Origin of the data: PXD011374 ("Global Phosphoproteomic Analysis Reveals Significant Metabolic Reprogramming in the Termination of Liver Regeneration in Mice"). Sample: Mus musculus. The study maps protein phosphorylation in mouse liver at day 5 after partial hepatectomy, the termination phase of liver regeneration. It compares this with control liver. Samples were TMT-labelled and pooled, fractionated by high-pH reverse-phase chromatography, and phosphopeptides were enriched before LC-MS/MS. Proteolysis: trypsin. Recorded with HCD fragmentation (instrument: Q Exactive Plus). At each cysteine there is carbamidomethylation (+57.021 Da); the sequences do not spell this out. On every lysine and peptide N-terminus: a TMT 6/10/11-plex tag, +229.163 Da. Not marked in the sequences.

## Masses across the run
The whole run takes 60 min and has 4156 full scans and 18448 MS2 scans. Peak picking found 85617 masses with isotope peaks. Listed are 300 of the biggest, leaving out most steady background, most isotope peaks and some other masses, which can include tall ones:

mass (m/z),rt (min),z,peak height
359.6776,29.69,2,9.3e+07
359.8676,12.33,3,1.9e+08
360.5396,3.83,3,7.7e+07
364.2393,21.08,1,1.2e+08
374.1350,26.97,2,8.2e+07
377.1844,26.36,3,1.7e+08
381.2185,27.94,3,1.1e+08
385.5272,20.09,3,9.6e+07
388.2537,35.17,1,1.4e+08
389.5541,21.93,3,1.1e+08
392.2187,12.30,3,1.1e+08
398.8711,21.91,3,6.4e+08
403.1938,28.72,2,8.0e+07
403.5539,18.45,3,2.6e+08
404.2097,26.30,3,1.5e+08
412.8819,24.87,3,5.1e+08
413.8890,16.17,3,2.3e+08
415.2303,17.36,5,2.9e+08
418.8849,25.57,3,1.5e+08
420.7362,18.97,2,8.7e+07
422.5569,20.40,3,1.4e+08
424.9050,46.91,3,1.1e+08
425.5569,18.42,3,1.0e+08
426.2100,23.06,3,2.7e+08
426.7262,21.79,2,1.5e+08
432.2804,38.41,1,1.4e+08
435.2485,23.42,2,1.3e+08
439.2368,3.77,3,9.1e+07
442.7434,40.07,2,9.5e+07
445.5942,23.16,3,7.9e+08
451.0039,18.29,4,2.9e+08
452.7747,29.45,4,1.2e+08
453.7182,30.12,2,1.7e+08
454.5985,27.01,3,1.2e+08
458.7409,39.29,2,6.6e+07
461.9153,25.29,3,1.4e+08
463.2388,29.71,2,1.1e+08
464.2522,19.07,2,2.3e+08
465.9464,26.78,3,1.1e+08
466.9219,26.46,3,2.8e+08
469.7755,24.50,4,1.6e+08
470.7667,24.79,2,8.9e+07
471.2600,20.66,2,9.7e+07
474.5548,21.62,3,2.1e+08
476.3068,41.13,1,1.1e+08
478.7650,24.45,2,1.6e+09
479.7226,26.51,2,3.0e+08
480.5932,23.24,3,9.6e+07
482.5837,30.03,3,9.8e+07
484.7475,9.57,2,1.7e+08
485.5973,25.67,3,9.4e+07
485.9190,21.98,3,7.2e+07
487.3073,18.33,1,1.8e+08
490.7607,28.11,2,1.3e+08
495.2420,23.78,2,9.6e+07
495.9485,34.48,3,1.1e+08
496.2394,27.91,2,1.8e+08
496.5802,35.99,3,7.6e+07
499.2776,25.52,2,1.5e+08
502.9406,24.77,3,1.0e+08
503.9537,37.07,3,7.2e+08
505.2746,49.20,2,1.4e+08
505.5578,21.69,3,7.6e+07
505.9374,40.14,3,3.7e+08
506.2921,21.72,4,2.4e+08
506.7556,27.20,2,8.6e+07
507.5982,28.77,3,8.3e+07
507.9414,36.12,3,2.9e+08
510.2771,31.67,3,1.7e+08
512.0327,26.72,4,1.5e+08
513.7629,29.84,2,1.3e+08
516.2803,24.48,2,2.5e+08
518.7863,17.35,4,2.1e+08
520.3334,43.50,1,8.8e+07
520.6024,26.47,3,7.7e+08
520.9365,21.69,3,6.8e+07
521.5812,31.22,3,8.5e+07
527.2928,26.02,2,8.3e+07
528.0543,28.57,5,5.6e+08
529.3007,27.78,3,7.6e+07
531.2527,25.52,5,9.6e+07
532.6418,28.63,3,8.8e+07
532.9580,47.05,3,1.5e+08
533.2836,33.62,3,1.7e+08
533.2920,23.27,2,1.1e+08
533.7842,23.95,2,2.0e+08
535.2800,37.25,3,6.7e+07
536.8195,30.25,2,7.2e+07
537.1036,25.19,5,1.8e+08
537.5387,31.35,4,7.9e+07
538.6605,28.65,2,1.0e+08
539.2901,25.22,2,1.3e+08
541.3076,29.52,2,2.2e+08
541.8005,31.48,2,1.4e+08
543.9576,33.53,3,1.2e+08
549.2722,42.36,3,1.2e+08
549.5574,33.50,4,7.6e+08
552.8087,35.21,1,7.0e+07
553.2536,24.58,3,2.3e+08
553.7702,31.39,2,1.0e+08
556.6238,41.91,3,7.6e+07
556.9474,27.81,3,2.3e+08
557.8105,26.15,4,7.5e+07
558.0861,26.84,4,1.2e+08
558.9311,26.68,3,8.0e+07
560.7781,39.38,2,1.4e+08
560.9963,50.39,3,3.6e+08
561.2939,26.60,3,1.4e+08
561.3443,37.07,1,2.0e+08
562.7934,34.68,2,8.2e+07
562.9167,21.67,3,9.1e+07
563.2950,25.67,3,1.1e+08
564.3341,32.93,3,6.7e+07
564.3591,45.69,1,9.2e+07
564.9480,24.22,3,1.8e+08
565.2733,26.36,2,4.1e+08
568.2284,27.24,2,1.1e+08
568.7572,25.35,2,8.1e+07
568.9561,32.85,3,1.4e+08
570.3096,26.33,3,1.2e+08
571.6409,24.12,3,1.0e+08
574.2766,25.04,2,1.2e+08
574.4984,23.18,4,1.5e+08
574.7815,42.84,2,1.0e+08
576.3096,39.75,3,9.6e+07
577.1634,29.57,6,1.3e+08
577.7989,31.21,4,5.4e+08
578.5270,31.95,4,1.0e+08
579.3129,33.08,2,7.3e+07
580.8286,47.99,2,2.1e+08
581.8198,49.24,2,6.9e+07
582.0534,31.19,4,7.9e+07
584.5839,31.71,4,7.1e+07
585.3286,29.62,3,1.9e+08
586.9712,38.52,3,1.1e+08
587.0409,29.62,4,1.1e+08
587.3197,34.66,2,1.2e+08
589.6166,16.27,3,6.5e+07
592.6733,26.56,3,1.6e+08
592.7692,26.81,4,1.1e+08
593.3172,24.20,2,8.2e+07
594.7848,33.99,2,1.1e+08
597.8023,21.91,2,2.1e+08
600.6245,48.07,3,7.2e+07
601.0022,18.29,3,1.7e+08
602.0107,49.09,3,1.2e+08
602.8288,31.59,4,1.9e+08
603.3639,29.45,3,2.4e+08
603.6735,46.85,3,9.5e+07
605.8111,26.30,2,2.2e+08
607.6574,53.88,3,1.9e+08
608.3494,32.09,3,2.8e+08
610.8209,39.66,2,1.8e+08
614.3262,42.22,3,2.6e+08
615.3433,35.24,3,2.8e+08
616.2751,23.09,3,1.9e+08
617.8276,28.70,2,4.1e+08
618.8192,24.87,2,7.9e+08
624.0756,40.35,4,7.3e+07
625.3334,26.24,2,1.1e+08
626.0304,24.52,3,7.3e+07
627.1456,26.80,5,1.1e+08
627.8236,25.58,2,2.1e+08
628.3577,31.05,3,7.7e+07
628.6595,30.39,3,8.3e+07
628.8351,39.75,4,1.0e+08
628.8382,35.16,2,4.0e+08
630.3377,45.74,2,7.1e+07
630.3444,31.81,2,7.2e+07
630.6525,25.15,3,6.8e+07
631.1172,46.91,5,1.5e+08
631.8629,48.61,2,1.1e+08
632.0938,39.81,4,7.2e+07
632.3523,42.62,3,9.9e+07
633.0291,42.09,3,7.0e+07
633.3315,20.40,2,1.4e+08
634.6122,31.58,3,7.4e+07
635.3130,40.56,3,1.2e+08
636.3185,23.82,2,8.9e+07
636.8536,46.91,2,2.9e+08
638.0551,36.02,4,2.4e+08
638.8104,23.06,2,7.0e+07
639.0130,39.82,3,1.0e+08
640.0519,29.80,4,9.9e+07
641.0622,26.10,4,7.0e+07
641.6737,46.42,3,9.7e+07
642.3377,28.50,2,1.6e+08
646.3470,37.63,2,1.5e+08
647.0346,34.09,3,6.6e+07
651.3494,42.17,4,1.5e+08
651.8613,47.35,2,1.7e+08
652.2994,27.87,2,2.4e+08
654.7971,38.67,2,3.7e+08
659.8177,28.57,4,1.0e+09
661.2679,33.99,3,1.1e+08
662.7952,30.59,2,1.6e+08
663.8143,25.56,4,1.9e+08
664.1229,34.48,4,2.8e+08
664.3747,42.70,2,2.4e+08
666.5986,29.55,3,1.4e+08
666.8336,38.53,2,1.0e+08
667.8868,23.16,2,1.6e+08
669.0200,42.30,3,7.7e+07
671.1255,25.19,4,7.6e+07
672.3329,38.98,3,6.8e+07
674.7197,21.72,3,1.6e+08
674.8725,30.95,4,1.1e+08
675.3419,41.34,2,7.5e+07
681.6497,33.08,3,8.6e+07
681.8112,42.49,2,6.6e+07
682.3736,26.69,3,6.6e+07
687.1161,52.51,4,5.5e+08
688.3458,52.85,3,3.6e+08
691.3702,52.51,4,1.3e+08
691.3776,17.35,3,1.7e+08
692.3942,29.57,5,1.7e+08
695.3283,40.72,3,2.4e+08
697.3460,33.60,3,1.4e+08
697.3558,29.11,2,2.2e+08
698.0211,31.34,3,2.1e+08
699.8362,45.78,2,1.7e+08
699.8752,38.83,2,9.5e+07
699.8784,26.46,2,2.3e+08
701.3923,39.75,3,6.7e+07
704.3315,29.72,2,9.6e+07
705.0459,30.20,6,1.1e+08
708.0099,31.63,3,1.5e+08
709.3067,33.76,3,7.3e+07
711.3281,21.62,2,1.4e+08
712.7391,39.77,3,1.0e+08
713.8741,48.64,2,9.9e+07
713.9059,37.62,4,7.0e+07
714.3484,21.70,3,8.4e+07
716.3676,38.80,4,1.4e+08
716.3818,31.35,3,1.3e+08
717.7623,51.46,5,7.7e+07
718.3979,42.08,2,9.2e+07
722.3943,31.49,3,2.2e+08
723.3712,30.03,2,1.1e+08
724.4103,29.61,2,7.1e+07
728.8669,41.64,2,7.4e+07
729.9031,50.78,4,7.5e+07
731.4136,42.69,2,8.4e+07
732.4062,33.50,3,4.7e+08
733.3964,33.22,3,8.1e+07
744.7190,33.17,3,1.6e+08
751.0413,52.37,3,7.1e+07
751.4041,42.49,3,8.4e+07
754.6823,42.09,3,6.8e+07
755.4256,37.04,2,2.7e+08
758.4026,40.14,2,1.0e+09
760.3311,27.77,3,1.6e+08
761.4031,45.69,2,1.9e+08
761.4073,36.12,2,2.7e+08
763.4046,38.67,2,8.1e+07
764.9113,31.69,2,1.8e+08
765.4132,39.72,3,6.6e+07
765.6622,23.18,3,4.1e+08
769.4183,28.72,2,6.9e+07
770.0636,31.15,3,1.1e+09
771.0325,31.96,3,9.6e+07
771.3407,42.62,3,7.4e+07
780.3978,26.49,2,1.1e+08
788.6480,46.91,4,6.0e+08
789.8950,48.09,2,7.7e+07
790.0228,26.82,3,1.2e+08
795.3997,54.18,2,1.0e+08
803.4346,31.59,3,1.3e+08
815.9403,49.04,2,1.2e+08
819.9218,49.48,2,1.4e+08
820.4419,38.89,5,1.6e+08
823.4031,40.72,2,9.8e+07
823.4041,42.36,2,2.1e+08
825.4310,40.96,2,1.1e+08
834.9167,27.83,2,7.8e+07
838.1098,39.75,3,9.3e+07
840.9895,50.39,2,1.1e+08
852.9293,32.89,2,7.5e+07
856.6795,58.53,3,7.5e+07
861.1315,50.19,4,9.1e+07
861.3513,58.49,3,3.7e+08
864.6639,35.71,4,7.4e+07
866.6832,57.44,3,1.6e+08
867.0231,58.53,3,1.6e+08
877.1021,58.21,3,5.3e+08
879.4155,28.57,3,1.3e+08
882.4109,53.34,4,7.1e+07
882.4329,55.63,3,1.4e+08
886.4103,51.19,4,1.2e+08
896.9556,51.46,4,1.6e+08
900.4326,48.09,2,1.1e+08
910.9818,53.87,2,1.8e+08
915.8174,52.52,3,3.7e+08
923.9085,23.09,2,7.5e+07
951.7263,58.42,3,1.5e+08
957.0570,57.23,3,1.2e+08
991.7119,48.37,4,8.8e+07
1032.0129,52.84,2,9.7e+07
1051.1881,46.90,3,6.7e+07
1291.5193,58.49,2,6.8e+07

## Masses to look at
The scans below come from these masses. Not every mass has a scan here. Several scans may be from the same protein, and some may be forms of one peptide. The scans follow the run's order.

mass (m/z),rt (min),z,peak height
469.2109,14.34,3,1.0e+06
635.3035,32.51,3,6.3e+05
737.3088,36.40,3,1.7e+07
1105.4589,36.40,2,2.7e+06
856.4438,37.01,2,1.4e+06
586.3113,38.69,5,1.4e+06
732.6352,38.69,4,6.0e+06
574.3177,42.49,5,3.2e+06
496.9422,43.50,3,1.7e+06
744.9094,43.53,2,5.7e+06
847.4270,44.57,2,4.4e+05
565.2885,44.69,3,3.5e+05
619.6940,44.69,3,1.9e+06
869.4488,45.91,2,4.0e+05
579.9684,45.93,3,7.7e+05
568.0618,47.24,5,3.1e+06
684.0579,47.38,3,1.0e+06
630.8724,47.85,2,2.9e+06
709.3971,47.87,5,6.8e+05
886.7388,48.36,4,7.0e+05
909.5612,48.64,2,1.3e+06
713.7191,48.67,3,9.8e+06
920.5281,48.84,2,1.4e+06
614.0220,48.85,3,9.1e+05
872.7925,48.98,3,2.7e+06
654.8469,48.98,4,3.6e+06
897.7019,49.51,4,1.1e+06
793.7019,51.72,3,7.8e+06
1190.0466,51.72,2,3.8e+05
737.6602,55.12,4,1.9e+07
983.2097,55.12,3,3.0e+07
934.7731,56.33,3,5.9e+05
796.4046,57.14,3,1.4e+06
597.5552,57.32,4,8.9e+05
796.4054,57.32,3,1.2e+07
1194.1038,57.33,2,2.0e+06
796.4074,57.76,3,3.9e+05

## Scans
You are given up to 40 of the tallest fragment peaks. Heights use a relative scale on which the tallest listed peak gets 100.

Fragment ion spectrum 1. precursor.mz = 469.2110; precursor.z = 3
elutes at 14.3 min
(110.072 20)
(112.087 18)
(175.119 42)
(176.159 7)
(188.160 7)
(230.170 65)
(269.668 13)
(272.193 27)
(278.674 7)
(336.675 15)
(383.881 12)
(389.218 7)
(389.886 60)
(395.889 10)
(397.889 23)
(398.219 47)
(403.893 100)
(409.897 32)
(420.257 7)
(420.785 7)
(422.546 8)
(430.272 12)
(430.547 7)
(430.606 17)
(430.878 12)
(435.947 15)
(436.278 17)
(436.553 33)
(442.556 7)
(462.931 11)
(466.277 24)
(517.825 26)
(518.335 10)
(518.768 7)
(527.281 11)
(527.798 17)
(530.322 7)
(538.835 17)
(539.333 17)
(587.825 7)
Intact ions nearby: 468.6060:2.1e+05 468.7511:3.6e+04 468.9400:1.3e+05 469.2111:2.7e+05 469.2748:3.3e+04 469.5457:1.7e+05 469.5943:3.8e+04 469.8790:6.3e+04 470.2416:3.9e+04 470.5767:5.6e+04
Matched peaks: nothing assigned
Ranking: unknown

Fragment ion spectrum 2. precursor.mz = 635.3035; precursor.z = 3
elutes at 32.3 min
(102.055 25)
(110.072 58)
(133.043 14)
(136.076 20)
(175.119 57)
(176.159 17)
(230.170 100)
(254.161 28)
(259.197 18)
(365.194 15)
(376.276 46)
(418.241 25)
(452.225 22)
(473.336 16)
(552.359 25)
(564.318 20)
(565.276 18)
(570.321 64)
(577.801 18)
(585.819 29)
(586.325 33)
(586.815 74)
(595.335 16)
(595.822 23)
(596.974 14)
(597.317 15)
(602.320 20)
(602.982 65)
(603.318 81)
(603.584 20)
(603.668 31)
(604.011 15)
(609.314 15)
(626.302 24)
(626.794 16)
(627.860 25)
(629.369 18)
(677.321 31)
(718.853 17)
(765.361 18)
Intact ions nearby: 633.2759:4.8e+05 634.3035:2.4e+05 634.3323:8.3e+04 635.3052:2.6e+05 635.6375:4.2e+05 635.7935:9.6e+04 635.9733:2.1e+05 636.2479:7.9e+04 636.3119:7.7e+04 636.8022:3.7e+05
Matched peaks: nothing assigned
Ranking: none found

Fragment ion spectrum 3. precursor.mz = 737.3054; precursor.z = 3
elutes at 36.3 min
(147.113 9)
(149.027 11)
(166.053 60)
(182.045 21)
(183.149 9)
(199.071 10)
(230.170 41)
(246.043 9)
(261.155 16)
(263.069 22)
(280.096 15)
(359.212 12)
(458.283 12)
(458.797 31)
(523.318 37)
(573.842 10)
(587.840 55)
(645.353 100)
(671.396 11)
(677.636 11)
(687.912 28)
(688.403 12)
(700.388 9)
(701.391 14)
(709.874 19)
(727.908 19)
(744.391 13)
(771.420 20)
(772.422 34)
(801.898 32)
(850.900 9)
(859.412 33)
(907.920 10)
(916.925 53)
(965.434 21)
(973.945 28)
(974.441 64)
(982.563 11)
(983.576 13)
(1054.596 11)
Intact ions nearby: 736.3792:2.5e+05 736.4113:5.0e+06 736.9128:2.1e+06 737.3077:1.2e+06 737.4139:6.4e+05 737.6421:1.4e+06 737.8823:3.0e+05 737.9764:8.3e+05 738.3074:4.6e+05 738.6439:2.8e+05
Matched peaks: 166.053 y1 | 230.170 cleaved tag | 263.069 y2-NH3 | 280.096 y2 | 359.212 b1 | 458.797 b4²⁺ | 523.318 b5²⁺ | 587.840 b6²⁺ | 645.353 b7²⁺ | 709.874 b8²⁺ | 744.391 b9-H3PO4²⁺ | 801.898 b10-H3PO4²⁺ | 859.412 b11-H3PO4²⁺ | 916.925 b12-H3PO4²⁺ | 973.945 b13-H3PO4²⁺ | 974.441 b13-H3PO4²⁺ isotope
Ranking:
1. ESLKEEDES(+79.97)DDDNM(+15.99) [99%]

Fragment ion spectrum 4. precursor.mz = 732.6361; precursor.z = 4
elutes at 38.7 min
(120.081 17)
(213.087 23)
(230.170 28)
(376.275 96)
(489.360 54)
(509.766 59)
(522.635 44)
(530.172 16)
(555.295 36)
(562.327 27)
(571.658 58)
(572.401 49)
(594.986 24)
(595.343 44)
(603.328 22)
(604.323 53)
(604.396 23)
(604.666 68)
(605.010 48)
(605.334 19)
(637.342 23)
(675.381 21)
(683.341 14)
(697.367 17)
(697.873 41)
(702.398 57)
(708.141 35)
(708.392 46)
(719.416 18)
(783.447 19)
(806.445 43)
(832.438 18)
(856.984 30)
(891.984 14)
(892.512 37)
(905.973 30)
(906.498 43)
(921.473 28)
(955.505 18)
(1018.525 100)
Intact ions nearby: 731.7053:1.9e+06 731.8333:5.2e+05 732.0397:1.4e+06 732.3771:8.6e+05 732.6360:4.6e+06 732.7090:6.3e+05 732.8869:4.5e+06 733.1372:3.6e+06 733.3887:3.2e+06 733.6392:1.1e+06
Matched peaks: 120.081 F immonium | 213.087 int(PD) | 230.170 cleaved tag | 376.275 y1 | 489.360 y2 | 509.766 y7²⁺ | 530.172 int(PDSDD) | 555.295 b9³⁺ | 604.323 b10³⁺ | 637.342 b11³⁺ | 708.141 p-H3PO4⁴⁺ | 708.392 p-H3PO4⁴⁺ isotope | 719.416 y4 | 783.447 b9-H3PO4²⁺ | 806.445 y5 | 832.438 b9²⁺ | 856.984 b10-H3PO4²⁺ | 905.973 b10²⁺ | 921.473 y6 | 955.505 b11²⁺ | 1018.525 y7
Ranking:
1. KRPS(+79.97)RNQEEFVPDSDDIK [99%]

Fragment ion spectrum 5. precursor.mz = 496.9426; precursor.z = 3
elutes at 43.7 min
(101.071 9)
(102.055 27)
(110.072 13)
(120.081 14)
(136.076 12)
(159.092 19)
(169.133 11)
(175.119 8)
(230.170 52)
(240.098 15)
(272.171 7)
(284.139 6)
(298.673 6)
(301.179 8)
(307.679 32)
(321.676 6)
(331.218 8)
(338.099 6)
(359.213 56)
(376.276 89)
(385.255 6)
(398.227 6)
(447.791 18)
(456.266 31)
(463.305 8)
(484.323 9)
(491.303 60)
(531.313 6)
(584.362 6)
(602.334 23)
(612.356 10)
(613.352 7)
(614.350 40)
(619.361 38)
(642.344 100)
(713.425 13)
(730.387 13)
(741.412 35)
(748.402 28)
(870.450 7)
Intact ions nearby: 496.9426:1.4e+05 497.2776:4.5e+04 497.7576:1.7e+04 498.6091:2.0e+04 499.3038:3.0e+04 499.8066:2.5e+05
Matched peaks: 101.071 Q immonium | 102.055 E immonium | 159.092 W immonium | 230.170 cleaved tag | 284.139 int(PW) | 301.179 y3-H2O²⁺ | 331.218 a1 | 359.213 b1 | 376.276 y1 | 456.266 b2 | 491.303 y2 | 602.334 y3-NH3 | 614.350 a3 | 619.361 y3 | 642.344 b3 | 730.387 y4-H2O | 741.412 b4 | 748.402 y4 | 870.450 b5
Ranking:
1. EPWVEQDK [99%]

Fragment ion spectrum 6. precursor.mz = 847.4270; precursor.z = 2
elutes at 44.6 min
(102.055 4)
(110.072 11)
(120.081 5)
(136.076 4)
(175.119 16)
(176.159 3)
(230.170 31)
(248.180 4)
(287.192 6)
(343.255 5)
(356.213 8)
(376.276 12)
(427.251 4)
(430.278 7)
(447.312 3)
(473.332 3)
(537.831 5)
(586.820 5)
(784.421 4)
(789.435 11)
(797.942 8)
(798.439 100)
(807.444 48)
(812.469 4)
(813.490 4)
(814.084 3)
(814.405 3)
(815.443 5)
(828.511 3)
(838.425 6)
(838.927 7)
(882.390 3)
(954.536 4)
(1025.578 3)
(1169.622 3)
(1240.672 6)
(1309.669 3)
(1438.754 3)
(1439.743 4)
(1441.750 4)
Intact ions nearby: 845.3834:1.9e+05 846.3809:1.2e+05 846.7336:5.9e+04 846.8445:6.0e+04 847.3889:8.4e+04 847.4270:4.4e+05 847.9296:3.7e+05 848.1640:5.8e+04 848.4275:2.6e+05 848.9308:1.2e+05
Matched peaks: 102.055 E immonium | 175.119 y1 | 230.170 cleaved tag | 287.192 b1 | 356.213 b2-H3PO4 | 427.251 b3-H3PO4 | 430.278 y4 | 784.421 b8-H3PO4 | 798.439 p-H3PO4²⁺ | 812.469 y8 | 838.425 p-H2O²⁺ | 838.927 p-NH3²⁺ | 882.390 b8 | 954.536 y10 | 1025.578 y11 | 1169.622 y13 | 1240.672 y14 | 1309.669 y15-H3PO4
Ranking:
1. GS(+79.97)AGSAAAGPVEAAIR [99%]

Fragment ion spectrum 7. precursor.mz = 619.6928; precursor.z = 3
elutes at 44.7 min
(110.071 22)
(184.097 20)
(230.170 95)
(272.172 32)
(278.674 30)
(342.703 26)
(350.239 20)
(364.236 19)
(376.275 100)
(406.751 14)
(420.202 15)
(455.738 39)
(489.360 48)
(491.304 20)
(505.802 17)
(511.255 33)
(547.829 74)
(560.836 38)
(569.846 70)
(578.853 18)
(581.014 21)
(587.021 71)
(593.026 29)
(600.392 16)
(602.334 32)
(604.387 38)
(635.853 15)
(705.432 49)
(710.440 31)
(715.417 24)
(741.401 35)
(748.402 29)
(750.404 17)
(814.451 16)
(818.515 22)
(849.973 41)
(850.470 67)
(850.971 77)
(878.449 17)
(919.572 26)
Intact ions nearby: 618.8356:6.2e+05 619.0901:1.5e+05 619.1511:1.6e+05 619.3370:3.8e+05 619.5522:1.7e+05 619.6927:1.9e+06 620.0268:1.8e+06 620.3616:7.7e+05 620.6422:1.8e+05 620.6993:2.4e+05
Compared with scan 5, this peptide measures about 368.25 Da heavier. The peaks in common include scan 5's y1, y2 and y4.
Matched peaks: 230.170 cleaved tag | 364.236 b4²⁺ | 376.275 y1 | 491.304 y2 | 505.802 b6²⁺ | 602.334 y3-NH3 | 710.440 b4-NH3 | 741.401 b10²⁺ | 748.402 y4
Ranking:
1. IVREPWVEQDK [99%]

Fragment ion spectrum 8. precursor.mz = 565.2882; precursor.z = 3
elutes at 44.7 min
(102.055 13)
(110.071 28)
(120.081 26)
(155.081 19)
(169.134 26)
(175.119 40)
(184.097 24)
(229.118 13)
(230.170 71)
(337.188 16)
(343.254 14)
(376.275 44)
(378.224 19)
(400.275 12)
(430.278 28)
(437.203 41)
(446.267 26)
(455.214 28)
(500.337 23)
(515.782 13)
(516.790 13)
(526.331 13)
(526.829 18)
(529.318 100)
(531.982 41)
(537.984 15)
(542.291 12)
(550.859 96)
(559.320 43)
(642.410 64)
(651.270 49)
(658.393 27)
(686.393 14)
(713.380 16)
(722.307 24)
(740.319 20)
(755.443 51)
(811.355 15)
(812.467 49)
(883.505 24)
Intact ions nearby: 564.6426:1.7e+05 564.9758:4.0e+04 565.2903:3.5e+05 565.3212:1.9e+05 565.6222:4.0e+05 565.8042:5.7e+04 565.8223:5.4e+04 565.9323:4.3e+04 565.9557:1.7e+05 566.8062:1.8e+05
Same neutral mass as scan 6, in a different charge state and at about the same time. Recurring here: scan 6's y1, y4 and y8.
Matched peaks: 102.055 E immonium | 175.119 y1 | 230.170 cleaved tag | 378.224 y7²⁺ | 430.278 y4 | 542.291 y5-NH3 | 559.320 y5 | 651.270 b5-H2O | 658.393 y6 | 713.380 b7-H3PO4 | 722.307 b6-H2O | 740.319 b6 | 755.443 y7 | 811.355 b7 | 812.467 y8 | 883.505 y9
Ranking:
1. GS(+79.97)AGSAAAGPVEAAIR [95%]

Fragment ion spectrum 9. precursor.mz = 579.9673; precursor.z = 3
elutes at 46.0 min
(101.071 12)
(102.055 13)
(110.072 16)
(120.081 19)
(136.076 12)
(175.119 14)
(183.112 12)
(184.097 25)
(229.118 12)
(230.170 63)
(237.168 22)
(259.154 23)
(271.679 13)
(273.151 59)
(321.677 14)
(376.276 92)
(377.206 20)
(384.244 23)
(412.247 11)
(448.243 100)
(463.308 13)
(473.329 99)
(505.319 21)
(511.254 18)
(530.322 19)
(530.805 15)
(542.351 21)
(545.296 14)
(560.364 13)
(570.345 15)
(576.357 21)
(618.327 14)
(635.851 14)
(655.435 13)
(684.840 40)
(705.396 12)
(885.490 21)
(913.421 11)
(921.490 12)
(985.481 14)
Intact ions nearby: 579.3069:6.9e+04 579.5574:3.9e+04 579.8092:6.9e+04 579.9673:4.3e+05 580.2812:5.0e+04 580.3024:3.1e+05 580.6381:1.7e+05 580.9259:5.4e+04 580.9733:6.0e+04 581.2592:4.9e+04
Matched peaks: 229.118 int(ID) | 230.170 cleaved tag | 237.168 y2²⁺ | 271.679 y3-H3PO4²⁺ | 376.276 y1 | 377.206 b1 | 384.244 b2-CH4SO | 448.243 b2 | 473.329 y2 | 542.351 y3-H3PO4 | 545.296 b3 | 655.435 y4-H3PO4 | 885.490 y6-H3PO4 | 921.490 b7-CH4SO | 985.481 b7
Ranking:
1. M(+15.99)APPIDDLS(+79.97)PK [99%]

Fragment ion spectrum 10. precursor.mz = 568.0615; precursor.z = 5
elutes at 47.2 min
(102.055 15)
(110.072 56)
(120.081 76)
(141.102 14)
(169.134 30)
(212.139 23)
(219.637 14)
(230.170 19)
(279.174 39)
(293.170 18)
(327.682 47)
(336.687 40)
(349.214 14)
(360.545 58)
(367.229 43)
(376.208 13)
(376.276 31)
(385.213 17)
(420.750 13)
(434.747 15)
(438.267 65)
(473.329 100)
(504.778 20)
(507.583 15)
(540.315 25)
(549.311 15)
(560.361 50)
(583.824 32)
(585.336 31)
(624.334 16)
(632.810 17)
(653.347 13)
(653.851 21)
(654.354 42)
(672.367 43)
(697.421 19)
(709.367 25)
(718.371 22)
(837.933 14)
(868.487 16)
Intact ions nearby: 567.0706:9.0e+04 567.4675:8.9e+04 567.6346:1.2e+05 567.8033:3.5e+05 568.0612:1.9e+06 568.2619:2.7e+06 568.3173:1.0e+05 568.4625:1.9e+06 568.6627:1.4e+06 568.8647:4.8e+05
Matched peaks: nothing assigned
Ranking: unidentified

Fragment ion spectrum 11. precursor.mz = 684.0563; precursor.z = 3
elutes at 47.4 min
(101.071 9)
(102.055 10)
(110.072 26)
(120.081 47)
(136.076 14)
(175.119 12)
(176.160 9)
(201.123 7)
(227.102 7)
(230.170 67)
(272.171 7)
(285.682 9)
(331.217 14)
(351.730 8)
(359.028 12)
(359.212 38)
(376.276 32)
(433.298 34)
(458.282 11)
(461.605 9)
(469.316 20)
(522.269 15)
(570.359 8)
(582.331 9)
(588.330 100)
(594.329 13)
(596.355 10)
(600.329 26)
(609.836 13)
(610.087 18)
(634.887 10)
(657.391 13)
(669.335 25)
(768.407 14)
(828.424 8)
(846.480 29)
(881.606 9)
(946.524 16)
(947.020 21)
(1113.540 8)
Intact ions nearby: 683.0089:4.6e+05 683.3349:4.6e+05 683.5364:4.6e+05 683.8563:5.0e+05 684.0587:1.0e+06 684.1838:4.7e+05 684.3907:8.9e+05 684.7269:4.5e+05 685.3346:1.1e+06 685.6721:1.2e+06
Matched peaks: 101.071 Q immonium | 102.055 E immonium | 120.081 F immonium | 230.170 cleaved tag | 331.217 a1 | 359.212 b1 | 376.276 y1 | 433.298 y2 | 469.316 y4²⁺ | 846.480 y10²⁺ | 1113.540 b7
Ranking:
1. EPWVEQDKFGK [90%]

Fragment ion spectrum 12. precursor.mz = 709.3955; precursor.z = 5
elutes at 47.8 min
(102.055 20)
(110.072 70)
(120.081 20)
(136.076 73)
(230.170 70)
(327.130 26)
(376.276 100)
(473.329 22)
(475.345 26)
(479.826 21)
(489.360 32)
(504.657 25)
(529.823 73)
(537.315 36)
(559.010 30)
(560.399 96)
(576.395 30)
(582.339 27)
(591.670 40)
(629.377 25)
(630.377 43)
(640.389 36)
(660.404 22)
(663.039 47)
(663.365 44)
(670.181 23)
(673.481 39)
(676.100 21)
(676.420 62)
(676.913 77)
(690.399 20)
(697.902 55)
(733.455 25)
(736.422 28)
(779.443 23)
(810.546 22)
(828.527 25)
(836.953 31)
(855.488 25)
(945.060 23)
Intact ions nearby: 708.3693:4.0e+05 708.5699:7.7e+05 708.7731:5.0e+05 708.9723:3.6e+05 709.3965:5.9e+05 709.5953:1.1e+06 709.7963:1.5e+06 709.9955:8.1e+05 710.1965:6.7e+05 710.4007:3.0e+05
Matched peaks: 102.055 E immonium | 110.072 H immonium | 136.076 Y immonium | 230.170 cleaved tag | 376.276 y1 | 489.360 y2 | 537.315 b7³⁺ | 560.399 y3 | 591.670 b8³⁺ | 640.389 y11²⁺ | 663.039 b10³⁺ | 673.481 y4 | 676.913 b5²⁺ | 810.546 y5 | 945.060 b10-H3PO4²⁺
Ranking:
1. KKS(+79.97)QIQEYVDYNGGAGVQHIALK [90%]

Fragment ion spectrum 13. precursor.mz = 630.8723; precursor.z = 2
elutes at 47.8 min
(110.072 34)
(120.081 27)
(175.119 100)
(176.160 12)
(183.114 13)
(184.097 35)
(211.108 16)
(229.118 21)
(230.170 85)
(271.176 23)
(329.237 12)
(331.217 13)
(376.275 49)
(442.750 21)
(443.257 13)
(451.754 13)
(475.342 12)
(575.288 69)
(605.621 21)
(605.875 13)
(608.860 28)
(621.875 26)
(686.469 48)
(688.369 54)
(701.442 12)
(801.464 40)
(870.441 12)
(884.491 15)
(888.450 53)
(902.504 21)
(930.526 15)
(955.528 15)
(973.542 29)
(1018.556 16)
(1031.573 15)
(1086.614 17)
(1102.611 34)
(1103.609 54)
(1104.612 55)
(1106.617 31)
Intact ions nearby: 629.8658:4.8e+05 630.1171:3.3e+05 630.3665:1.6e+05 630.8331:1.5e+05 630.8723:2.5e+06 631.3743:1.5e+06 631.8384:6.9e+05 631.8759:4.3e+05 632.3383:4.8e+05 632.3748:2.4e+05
Matched peaks: 175.119 y1 | 229.118 int(DI) | 230.170 cleaved tag | 271.176 y2-NH3 | 331.217 b1 | 443.257 y4-NH3 | 575.288 b3 | 688.369 b4 | 801.464 b5 | 884.491 b6-H2O | 902.504 b6 | 930.526 y8 | 955.528 b7-H2O | 973.542 b7
Ranking:
1. TEDIITAIR [99%]

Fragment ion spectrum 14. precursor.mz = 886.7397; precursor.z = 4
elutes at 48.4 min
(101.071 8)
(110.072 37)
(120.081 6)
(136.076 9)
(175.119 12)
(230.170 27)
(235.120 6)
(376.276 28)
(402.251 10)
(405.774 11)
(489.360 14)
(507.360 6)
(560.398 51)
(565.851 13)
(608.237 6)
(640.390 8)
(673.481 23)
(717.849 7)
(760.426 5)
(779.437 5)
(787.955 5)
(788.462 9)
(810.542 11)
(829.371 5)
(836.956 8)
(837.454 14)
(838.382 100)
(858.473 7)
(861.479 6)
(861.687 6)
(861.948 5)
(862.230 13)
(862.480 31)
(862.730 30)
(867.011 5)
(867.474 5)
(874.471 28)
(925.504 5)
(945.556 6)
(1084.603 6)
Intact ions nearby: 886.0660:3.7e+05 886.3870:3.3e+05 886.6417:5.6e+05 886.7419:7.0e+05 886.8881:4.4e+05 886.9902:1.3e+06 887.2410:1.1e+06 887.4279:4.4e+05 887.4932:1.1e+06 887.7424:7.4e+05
Compared with scan 12, this peptide measures about 0.99 Da heavier. The peaks in common include scan 12's y1, y2, y3, y4, y5 and y11²⁺.
Matched peaks: 101.071 Q immonium | 110.072 H immonium | 136.076 Y immonium | 230.170 cleaved tag | 376.276 y1 | 405.774 y5²⁺ | 489.360 y2 | 507.360 b3-H3PO4²⁺ | 560.398 y3 | 640.390 y11²⁺ | 673.481 y4 | 779.437 y13²⁺ | 810.542 y5 | 836.956 y14²⁺ | 837.454 y14²⁺ isotope
Ranking:
1. KKS(+79.97)QIQEYVDYN(+0.98)GGAGVQHIALK [75%]
2. other [25%]

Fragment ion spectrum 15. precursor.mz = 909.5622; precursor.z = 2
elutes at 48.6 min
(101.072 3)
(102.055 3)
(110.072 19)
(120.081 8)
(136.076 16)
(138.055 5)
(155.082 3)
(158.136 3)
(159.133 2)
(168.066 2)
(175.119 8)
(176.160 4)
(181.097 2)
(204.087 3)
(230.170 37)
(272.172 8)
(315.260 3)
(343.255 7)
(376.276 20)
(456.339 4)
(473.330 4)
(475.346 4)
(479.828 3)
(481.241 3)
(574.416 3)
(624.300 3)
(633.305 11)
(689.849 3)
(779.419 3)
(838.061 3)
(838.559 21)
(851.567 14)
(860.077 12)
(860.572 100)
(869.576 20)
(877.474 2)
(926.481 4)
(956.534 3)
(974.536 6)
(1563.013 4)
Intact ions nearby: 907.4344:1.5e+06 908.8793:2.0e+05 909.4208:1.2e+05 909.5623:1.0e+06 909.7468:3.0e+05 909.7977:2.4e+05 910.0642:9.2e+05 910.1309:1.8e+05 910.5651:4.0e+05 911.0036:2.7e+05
Matched peaks: 136.076 Y immonium | 230.170 cleaved tag | 315.260 a1 | 343.255 b1 | 376.276 y1 | 456.339 b2 | 475.346 y2 | 479.828 b4-H2O²⁺ | 574.416 y3 | 860.572 p-H3PO4²⁺
Ranking:
1. LLYKTS(+79.97)VVK [35%]
2. LLY(+79.97)KTSVVK [35%]
3. LLYKT(+79.97)SVVK [25%]

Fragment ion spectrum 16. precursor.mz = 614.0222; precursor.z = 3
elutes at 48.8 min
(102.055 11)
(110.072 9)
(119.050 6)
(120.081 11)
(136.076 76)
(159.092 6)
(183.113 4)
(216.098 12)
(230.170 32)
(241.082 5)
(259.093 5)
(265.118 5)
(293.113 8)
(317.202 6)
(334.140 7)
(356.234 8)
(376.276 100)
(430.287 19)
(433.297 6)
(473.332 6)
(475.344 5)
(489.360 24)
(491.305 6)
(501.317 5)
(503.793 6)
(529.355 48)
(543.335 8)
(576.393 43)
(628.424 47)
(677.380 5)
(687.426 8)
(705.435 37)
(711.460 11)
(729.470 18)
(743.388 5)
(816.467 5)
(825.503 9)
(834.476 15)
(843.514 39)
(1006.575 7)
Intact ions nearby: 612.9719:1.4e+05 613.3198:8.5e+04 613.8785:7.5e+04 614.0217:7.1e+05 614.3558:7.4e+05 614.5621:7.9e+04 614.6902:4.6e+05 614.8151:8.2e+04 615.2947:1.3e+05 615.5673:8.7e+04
Matched peaks: 102.055 E immonium | 136.076 Y immonium | 216.098 int(TN) | 230.170 cleaved tag | 241.082 int(EE-H2O) | 259.093 int(EE) | 265.118 int(YE-CO) | 293.113 int(YE) | 317.202 b1 | 376.276 y1 | 430.287 b2 | 489.360 y2 | 529.355 b3 | 576.393 y3 | 628.424 b4 | 687.426 y4-H2O | 705.435 y4 | 711.460 b5-H2O | 729.470 b5 | 816.467 y5-H2O | 825.503 b6-H2O | 834.476 y5 | 843.514 b6 | 1006.575 b7
Ranking:
1. SIVVTNYEESIK [99%]

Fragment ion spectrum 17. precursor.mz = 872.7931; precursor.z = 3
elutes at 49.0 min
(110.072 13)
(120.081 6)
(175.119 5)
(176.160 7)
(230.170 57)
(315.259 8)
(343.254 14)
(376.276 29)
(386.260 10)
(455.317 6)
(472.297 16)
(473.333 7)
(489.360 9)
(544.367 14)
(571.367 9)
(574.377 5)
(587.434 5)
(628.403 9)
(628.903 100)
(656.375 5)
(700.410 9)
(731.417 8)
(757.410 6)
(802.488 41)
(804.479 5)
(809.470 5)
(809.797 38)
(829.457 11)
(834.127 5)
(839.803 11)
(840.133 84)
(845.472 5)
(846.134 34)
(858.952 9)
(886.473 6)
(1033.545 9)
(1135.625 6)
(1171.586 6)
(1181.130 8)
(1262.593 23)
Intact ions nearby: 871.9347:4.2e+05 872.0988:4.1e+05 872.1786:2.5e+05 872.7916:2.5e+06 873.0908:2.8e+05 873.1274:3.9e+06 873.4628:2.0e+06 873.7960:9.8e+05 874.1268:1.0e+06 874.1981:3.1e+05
Matched peaks: 120.081 F immonium | 230.170 cleaved tag | 315.259 a1 | 343.254 b1 | 376.276 y1 | 455.317 int(PK) | 472.297 b2 | 489.360 y2 | 571.367 b3 | 628.903 y7²⁺ | 700.410 b4 | 802.488 y5 | 829.457 b5 | 840.133 p-H3PO4³⁺ | 845.472 y11-H3PO4²⁺ | 858.952 b11-H3PO4²⁺ | 886.473 b6 | 1033.545 b7 | 1262.593 b9-H3PO4
Ranking:
1. IEVEEGFCS(+79.97)PKPSEIK [99%]

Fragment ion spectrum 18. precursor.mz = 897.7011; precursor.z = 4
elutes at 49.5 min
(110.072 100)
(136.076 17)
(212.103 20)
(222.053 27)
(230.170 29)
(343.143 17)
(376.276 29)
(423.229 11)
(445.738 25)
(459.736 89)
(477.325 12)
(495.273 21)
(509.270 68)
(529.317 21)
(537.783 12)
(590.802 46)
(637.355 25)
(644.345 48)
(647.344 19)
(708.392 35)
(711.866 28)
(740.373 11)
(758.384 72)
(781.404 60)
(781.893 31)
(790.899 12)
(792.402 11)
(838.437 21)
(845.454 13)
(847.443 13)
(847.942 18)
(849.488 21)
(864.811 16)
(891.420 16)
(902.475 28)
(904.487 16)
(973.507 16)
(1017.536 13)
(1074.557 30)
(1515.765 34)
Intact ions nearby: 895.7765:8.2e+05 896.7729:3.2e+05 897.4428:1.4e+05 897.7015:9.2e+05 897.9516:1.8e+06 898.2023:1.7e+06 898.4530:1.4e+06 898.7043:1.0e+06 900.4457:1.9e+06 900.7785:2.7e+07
Matched peaks: nothing assigned
Ranking: no peptide assigned

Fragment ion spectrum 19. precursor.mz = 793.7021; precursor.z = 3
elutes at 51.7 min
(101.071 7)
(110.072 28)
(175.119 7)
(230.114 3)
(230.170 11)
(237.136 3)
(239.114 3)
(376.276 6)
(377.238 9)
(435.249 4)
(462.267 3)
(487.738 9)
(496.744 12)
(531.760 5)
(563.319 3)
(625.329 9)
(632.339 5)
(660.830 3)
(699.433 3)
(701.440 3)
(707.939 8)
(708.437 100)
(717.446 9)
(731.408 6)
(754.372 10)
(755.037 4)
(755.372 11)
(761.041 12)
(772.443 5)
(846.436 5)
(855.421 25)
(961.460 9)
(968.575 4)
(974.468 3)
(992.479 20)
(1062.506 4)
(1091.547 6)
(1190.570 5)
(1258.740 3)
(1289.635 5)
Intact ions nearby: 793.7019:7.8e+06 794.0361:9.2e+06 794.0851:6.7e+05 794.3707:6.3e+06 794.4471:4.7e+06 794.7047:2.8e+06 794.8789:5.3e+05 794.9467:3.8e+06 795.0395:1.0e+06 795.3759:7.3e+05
Matched peaks: 101.071 Q immonium | 110.072 H immonium | 175.119 y1 | 230.114 int(TQ) | 230.170 cleaved tag | 237.136 int(VH) | 239.114 int(HT) | 377.238 b1 | 462.267 y4 | 487.738 y8-H2O²⁺ | 496.744 y8²⁺ | 563.319 b2 | 625.329 y5 | 632.339 b3-H3PO4 | 660.830 y11²⁺ | 731.408 b4-H3PO4 | 754.372 y6 | 761.041 p-H3PO4³⁺ | 846.436 b5-H3PO4 | 855.421 y7 | 961.460 b6-H3PO4 | 974.468 y8-H2O | 992.479 y8 | 1062.506 b7-H3PO4 | 1091.547 y9 | 1190.570 b8-H3PO4 | 1289.635 b9-H3PO4
Ranking:
1. FWS(+79.97)VDDTQVHTEYSSLR [99%]

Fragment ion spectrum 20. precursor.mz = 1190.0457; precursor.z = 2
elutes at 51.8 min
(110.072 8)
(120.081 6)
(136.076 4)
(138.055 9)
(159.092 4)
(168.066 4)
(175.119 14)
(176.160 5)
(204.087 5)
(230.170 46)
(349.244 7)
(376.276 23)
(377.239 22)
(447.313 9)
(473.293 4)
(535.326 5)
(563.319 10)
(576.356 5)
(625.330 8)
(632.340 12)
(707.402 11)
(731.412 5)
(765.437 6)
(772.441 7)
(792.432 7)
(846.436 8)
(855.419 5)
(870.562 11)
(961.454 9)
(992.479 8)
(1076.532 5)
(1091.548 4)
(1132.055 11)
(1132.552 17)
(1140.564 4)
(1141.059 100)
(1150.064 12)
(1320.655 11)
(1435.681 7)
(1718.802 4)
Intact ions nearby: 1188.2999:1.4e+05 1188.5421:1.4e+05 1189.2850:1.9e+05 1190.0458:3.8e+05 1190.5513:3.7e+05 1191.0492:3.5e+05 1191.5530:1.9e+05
The same neutral mass as scan 19, in a different charge state and at about the same time. Recurring here: that scan's b1, b2, y1, y5, y7, y8 and y9.
Matched peaks: 110.072 H immonium | 120.081 F immonium | 136.076 Y immonium | 159.092 W immonium | 175.119 y1 | 230.170 cleaved tag | 349.244 a1 | 377.239 b1 | 535.326 a2 | 563.319 b2 | 625.330 y5 | 632.340 b3-H3PO4 | 731.412 b4-H3PO4 | 846.436 b5-H3PO4 | 855.419 y7 | 961.454 b6-H3PO4 | 992.479 y8 | 1091.548 y9 | 1141.059 p-H3PO4²⁺ | 1320.655 y11 | 1435.681 y12 | 1718.802 y15-H3PO4
Ranking:
1. FWS(+79.97)VDDTQVHTEYSSLR [99%]

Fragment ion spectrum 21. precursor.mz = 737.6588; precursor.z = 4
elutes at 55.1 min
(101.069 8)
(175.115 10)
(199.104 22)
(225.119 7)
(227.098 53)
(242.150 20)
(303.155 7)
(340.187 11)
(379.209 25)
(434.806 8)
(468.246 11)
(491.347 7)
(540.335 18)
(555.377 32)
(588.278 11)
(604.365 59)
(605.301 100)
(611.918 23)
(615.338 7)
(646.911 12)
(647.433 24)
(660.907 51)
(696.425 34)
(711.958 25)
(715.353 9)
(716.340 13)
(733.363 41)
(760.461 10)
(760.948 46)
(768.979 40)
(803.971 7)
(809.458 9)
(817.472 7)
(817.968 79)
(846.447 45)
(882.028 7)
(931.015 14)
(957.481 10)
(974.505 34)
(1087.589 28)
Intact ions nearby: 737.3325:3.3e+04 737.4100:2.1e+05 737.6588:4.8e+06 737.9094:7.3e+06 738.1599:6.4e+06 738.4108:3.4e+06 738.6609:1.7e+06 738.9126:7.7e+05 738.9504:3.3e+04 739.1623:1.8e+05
Matched peaks: 242.150 int(LQ) | 303.155 y5²⁺ | 340.187 int(PEL) | 379.209 y3 | 434.806 b4-H3PO4²⁺ | 468.246 int(PELQ) | 491.347 b5-H3PO4²⁺ | 540.335 b5²⁺ | 555.377 b6-H3PO4²⁺ | 588.278 y5-NH3 | 604.365 b6²⁺ | 605.301 y5 | 611.918 b7-H3PO4²⁺ | 647.433 b8-H3PO4²⁺ | 660.907 b7²⁺ | 696.425 b8²⁺ | 711.958 b9-H3PO4²⁺ | 715.353 y6-H2O | 716.340 y6-NH3 | 733.363 y6 | 760.948 b9²⁺ | 768.979 b10-H3PO4²⁺ | 809.458 b10-NH3²⁺ | 817.968 b10²⁺ | 846.447 y7 | 882.028 b12-H3PO4²⁺ | 931.015 b12²⁺ | 957.481 y8-NH3 | 974.505 y8 | 1087.589 y9
Ranking:
1. KVS(+79.97)LLQIAENPELQLQPEGFR [99%]

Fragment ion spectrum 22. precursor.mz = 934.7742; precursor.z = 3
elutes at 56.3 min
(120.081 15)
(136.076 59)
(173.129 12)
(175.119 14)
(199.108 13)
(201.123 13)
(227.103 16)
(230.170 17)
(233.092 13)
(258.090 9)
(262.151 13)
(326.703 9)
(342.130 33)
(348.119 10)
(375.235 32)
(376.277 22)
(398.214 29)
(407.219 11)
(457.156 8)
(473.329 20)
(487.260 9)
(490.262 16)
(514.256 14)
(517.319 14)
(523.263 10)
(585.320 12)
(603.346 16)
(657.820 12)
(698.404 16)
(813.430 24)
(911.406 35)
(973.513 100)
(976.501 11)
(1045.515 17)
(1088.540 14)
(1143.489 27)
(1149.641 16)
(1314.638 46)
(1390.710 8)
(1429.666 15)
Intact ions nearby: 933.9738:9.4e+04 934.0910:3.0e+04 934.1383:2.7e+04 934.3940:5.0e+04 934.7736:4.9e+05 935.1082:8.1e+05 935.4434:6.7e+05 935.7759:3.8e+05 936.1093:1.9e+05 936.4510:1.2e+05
Matched peaks: 136.076 Y immonium | 173.129 int(SL-CO) | 175.119 y1 | 199.108 int(PE-CO) | 201.123 int(SL) | 227.103 int(PE) | 230.170 cleaved tag | 258.090 int(PC) | 262.151 y2 | 342.130 int(DPE) | 375.235 y3 | 457.156 int(DPED) | 487.260 y8²⁺ | 490.262 y4 | 585.320 b5-H3PO4 | 603.346 y5 | 657.820 y11²⁺ | 698.404 b6-H3PO4 | 813.430 b7-H3PO4 | 911.406 b7 | 973.513 y8 | 976.501 b8-H3PO4 | 1088.540 y9 | 1143.489 b9-H2O | 1314.638 y11 | 1390.710 b12-H3PO4 | 1429.666 y12
Ranking:
1. GAGTS(+79.97)LDYSLVDPEDPCILDISR [75%]
2. GAGT(+79.97)SLDYSLVDPEDPCILDISR [20%]

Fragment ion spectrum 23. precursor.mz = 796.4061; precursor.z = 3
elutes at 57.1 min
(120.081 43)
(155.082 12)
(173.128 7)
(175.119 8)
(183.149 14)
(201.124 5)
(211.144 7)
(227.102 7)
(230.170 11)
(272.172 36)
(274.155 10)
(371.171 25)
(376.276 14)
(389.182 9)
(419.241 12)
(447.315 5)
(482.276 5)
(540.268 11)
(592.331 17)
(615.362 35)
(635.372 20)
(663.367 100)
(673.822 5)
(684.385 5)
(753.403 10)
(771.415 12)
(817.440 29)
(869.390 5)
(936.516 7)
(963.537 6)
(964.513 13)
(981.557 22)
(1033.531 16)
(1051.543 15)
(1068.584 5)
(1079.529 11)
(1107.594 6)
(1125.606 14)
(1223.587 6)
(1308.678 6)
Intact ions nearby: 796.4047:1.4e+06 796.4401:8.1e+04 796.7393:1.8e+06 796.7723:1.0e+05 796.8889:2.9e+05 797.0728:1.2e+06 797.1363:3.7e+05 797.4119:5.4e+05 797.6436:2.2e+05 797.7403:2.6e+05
Matched peaks: 120.081 F immonium | 155.082 int(PG) | 173.128 int(SL-CO) | 175.119 y1 | 183.149 int(PL-CO) | 201.124 int(SL) | 211.144 int(PL) | 230.170 cleaved tag | 272.172 y2 | 389.182 int(PGFS) | 419.241 y3 | 540.268 y9²⁺ | 592.331 b4 | 615.362 y5 | 635.372 a5 | 663.367 b5 | 684.385 y6-H3PO4 | 771.415 y7-H3PO4 | 817.440 b7 | 869.390 y7 | 936.516 a8 | 964.513 b8 | 981.557 y9-H3PO4 | 1033.531 b9-H2O | 1051.543 b9 | 1068.584 y10-H3PO4 | 1079.529 y9 | 1125.606 y11-H3PO4 | 1223.587 y11 | 1308.678 b12
Ranking:
1. TFGGAPGFSLGSPLSS(+79.97)PVFPR [95%]

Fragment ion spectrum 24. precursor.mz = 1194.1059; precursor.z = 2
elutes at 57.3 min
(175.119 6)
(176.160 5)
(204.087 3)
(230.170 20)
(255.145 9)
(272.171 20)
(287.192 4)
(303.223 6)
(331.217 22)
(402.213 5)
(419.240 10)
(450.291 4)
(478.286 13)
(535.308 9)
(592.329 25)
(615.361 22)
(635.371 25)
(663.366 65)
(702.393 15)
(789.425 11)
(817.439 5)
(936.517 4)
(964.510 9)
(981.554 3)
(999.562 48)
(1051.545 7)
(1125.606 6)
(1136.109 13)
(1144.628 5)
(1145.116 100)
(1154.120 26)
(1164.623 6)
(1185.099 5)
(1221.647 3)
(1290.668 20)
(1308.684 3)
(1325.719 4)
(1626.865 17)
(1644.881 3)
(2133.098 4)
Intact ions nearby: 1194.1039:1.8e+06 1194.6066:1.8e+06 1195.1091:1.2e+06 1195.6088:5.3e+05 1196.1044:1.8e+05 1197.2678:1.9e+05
The same neutral mass as scan 23, at another charge and at about the same time. A modification may sit on another residue here, which would move the fragments between the two sites. The peaks in common include scan 23's b5, b7, b8, b9, y1, y2, y3 and y5.
Matched peaks: 175.119 y1 | 230.170 cleaved tag | 255.145 y2-NH3 | 272.171 y2 | 303.223 a1 | 331.217 b1 | 402.213 y3-NH3 | 419.240 y3 | 450.291 a2 | 478.286 b2 | 535.308 b3 | 592.329 b4 | 615.361 y5 | 635.371 a5 | 663.366 b5 | 702.393 y6 | 789.425 y7 | 817.439 b7 | 936.517 a8 | 964.510 b8 | 981.554 y9-H2O | 999.562 y9 | 1051.545 b9 | 1125.606 y11-H3PO4 | 1145.116 p-H3PO4²⁺ | 1164.623 b10 | 1185.099 p-H2O²⁺ | 1221.647 b11 | 1290.668 b12-H3PO4 | 1325.719 y13-H3PO4 | 1626.865 y16-H3PO4
Ranking:
1. TFGGAPGFSLGS(+79.97)PLSSPVFPR [99%]

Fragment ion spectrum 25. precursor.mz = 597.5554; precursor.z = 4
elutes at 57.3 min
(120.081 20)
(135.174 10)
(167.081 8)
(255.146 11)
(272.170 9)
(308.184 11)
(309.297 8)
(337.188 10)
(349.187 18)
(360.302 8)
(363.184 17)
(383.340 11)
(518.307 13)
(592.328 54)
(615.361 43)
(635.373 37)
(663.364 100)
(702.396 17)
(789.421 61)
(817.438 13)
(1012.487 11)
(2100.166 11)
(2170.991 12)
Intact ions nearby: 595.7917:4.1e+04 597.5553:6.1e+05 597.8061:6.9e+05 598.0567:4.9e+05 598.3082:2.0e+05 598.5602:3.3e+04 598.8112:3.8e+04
The same neutral mass as scan 23, in a different charge state and at about the same time. A modification may sit on another residue here, which would move the fragments between the two sites. The peaks in common include that scan's b4, b5, b7, y2 and y5.
Matched peaks: 120.081 F immonium | 255.146 y2-NH3 | 272.170 y2 | 308.184 y5²⁺ | 518.307 y4 | 592.328 b4 | 615.361 y5 | 635.373 a5 | 663.364 b5 | 702.396 y6 | 789.421 y7 | 817.438 b7
Ranking:
1. TFGGAPGFSLGS(+79.97)PLSSPVFPR [70%]
2. TFGGAPGFS(+79.97)LGSPLSSPVFPR [20%]

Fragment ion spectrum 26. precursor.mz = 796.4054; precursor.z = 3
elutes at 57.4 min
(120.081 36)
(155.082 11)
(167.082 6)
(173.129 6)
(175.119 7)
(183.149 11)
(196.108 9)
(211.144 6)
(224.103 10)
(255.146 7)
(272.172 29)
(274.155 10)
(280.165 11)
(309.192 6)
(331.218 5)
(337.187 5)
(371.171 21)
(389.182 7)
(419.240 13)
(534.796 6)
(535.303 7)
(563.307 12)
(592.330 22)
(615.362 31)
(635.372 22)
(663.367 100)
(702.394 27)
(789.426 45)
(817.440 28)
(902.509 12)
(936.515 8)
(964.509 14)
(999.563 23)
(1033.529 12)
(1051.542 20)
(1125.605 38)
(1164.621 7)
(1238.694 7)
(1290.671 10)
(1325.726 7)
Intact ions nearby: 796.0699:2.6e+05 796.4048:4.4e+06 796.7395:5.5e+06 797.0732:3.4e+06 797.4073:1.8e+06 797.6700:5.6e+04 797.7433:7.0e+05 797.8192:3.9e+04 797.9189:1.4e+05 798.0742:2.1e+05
Same precursor as scan 23 and at about the same time. A modification may sit on another residue here, which would move the fragments between the two sites. The peaks in common include scan 23's b5, b7, b8, b9, y1, y2, y3 and y5.
Matched peaks: 120.081 F immonium | 155.082 int(PG) | 175.119 y1 | 183.149 int(PL-CO) | 211.144 int(PL) | 255.146 y2-NH3 | 272.172 y2 | 331.218 b1 | 389.182 int(PGFS) | 419.240 y3 | 534.796 y10-H3PO4²⁺ | 535.303 b3 | 563.307 y11-H3PO4²⁺ | 592.330 b4 | 615.362 y5 | 635.372 a5 | 663.367 b5 | 702.394 y6 | 789.426 y7 | 817.440 b7 | 902.509 y8 | 936.515 a8 | 964.509 b8 | 999.563 y9 | 1033.529 b9-H2O | 1051.542 b9 | 1125.605 y11-H3PO4 | 1164.621 b10 | 1238.694 y12-H3PO4 | 1290.671 b12-H3PO4 | 1325.726 y13-H3PO4
Ranking:
1. TFGGAPGFSLGS(+79.97)PLSSPVFPR [99%]

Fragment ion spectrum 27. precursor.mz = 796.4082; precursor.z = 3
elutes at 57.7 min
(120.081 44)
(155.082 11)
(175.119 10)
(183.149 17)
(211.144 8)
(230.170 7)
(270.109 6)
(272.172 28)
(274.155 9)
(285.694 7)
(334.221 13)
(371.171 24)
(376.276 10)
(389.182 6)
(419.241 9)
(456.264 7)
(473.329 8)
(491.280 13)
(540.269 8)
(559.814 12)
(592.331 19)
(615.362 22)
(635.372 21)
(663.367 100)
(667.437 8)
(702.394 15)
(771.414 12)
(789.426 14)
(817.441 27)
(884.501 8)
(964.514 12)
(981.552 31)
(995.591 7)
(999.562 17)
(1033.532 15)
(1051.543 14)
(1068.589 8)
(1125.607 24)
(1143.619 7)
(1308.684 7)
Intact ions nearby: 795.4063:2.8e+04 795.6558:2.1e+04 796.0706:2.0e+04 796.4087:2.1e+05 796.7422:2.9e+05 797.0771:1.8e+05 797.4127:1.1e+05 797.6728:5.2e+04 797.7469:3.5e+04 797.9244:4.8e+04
The same neutral mass as scan 24, at another charge and at about the same time. A modification may sit on another residue here, which would move the fragments between the two sites. The peaks in common include that scan's b7, b8, b9, y1, y2, y3, y5 and y6.
Matched peaks: 120.081 F immonium | 155.082 int(PG) | 175.119 y1 | 183.149 int(PL-CO) | 211.144 int(PL) | 230.170 cleaved tag | 272.172 y2 | 389.182 int(PGFS) | 419.241 y3 | 491.280 y9-H3PO4²⁺ | 540.269 y9²⁺ | 592.331 b4 | 615.362 y5 | 635.372 a5 | 663.367 b5 | 702.394 y6 | 771.414 y7-H3PO4 | 817.441 b7 | 884.501 y8-H3PO4 | 964.514 b8 | 981.552 y9-H3PO4 | 1033.532 b9-H2O | 1051.543 b9 | 1068.589 y10-H3PO4 | 1125.607 y11-H3PO4 | 1308.684 b12
Ranking:
1. TFGGAPGFSLGSPLS(+79.97)SPVFPR [80%]
2. TFGGAPGFSLGSPLSS(+79.97)PVFPR [15%]

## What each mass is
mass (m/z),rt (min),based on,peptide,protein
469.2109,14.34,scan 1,unassigned,-
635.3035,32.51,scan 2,unassigned,-
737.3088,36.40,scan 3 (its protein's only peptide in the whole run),ESLKEEDES(+79.97)DDDNM(+15.99),Psma3 (rests on one peptide)
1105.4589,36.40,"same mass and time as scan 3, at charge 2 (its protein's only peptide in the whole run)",ESLKEEDES(+79.97)DDDNM(+15.99),Psma3 (rests on one peptide)
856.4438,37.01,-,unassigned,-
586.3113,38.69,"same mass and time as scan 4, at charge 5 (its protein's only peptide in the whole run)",KRPS(+79.97)RNQEEFVPDSDDIK,Inf2 (rests on one peptide)
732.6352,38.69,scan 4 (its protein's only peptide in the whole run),KRPS(+79.97)RNQEEFVPDSDDIK,Inf2 (rests on one peptide)
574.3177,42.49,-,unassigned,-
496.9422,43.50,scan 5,EPWVEQDK,Hpd
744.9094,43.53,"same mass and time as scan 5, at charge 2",EPWVEQDK,Hpd
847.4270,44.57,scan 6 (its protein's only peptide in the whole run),GS(+79.97)AGSAAAGPVEAAIR,Bola1 (rests on one peptide)
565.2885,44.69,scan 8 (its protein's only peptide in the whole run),GS(+79.97)AGSAAAGPVEAAIR,Bola1 (rests on one peptide)
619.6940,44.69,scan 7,IVREPWVEQDK,Hpd
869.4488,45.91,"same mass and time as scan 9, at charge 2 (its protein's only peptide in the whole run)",M(+15.99)APPIDDLS(+79.97)PK,Phf3 (rests on one peptide)
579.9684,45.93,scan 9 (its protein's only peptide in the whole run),M(+15.99)APPIDDLS(+79.97)PK,Phf3 (rests on one peptide)
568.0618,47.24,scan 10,unassigned,-
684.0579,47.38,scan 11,EPWVEQDKFGK,Hpd
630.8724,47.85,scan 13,TEDIITAIR,Hpd
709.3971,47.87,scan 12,KKS(+79.97)QIQEYVDYNGGAGVQHIALK,Hpd
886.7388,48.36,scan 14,KKS(+79.97)QIQEYVDYN(+0.98)GGAGVQHIALK (uncertain),"Hpd, if the peptide is right"
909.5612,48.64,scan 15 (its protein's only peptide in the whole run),LLYKTS(+79.97)VVK (site uncertain),Smpd3 (rests on one peptide)
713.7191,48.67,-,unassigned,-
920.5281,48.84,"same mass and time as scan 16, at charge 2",SIVVTNYEESIK,Hpd
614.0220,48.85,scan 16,SIVVTNYEESIK,Hpd
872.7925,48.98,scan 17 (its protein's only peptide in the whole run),IEVEEGFCS(+79.97)PKPSEIK,Med13 (rests on one peptide)
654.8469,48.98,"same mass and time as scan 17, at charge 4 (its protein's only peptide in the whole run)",IEVEEGFCS(+79.97)PKPSEIK,Med13 (rests on one peptide)
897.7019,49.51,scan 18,unassigned,-
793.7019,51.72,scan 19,FWS(+79.97)VDDTQVHTEYSSLR,Hpd
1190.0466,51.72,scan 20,FWS(+79.97)VDDTQVHTEYSSLR,Hpd
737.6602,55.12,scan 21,KVS(+79.97)LLQIAENPELQLQPEGFR,Klhdc7a
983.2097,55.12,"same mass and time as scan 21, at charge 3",KVS(+79.97)LLQIAENPELQLQPEGFR,Klhdc7a
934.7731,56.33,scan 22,GAGTS(+79.97)LDYSLVDPEDPCILDISR (site uncertain),Klhdc7a
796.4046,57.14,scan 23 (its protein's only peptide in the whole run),TFGGAPGFSLGSPLSS(+79.97)PVFPR,Des (rests on one peptide)
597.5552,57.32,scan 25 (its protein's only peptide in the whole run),TFGGAPGFSLGS(+79.97)PLSSPVFPR (site uncertain),Des (rests on one peptide)
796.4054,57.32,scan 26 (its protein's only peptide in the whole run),TFGGAPGFSLGS(+79.97)PLSSPVFPR,Des (rests on one peptide)
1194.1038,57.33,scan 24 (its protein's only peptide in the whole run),TFGGAPGFSLGS(+79.97)PLSSPVFPR,Des (rests on one peptide)
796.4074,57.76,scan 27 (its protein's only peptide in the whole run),TFGGAPGFSLGSPLS(+79.97)SPVFPR (site uncertain),Des (rests on one peptide)

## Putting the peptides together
- Scans 5, 7, 11, 12, 13, 16, 19 and 20: 7 peptides of 4-hydroxyphenylpyruvate dioxygenase (Hpd, P49429). These scans cover residues 117-130, 209-237 and 248-279 of its 393 residues. Scan 14 may belong here too.
- Scans 21 and 22: 2 peptides of Kelch domain-containing protein 7A (Klhdc7a, A2APT9). These scans cover residues 91-113 and 359-379 of its 773 residues.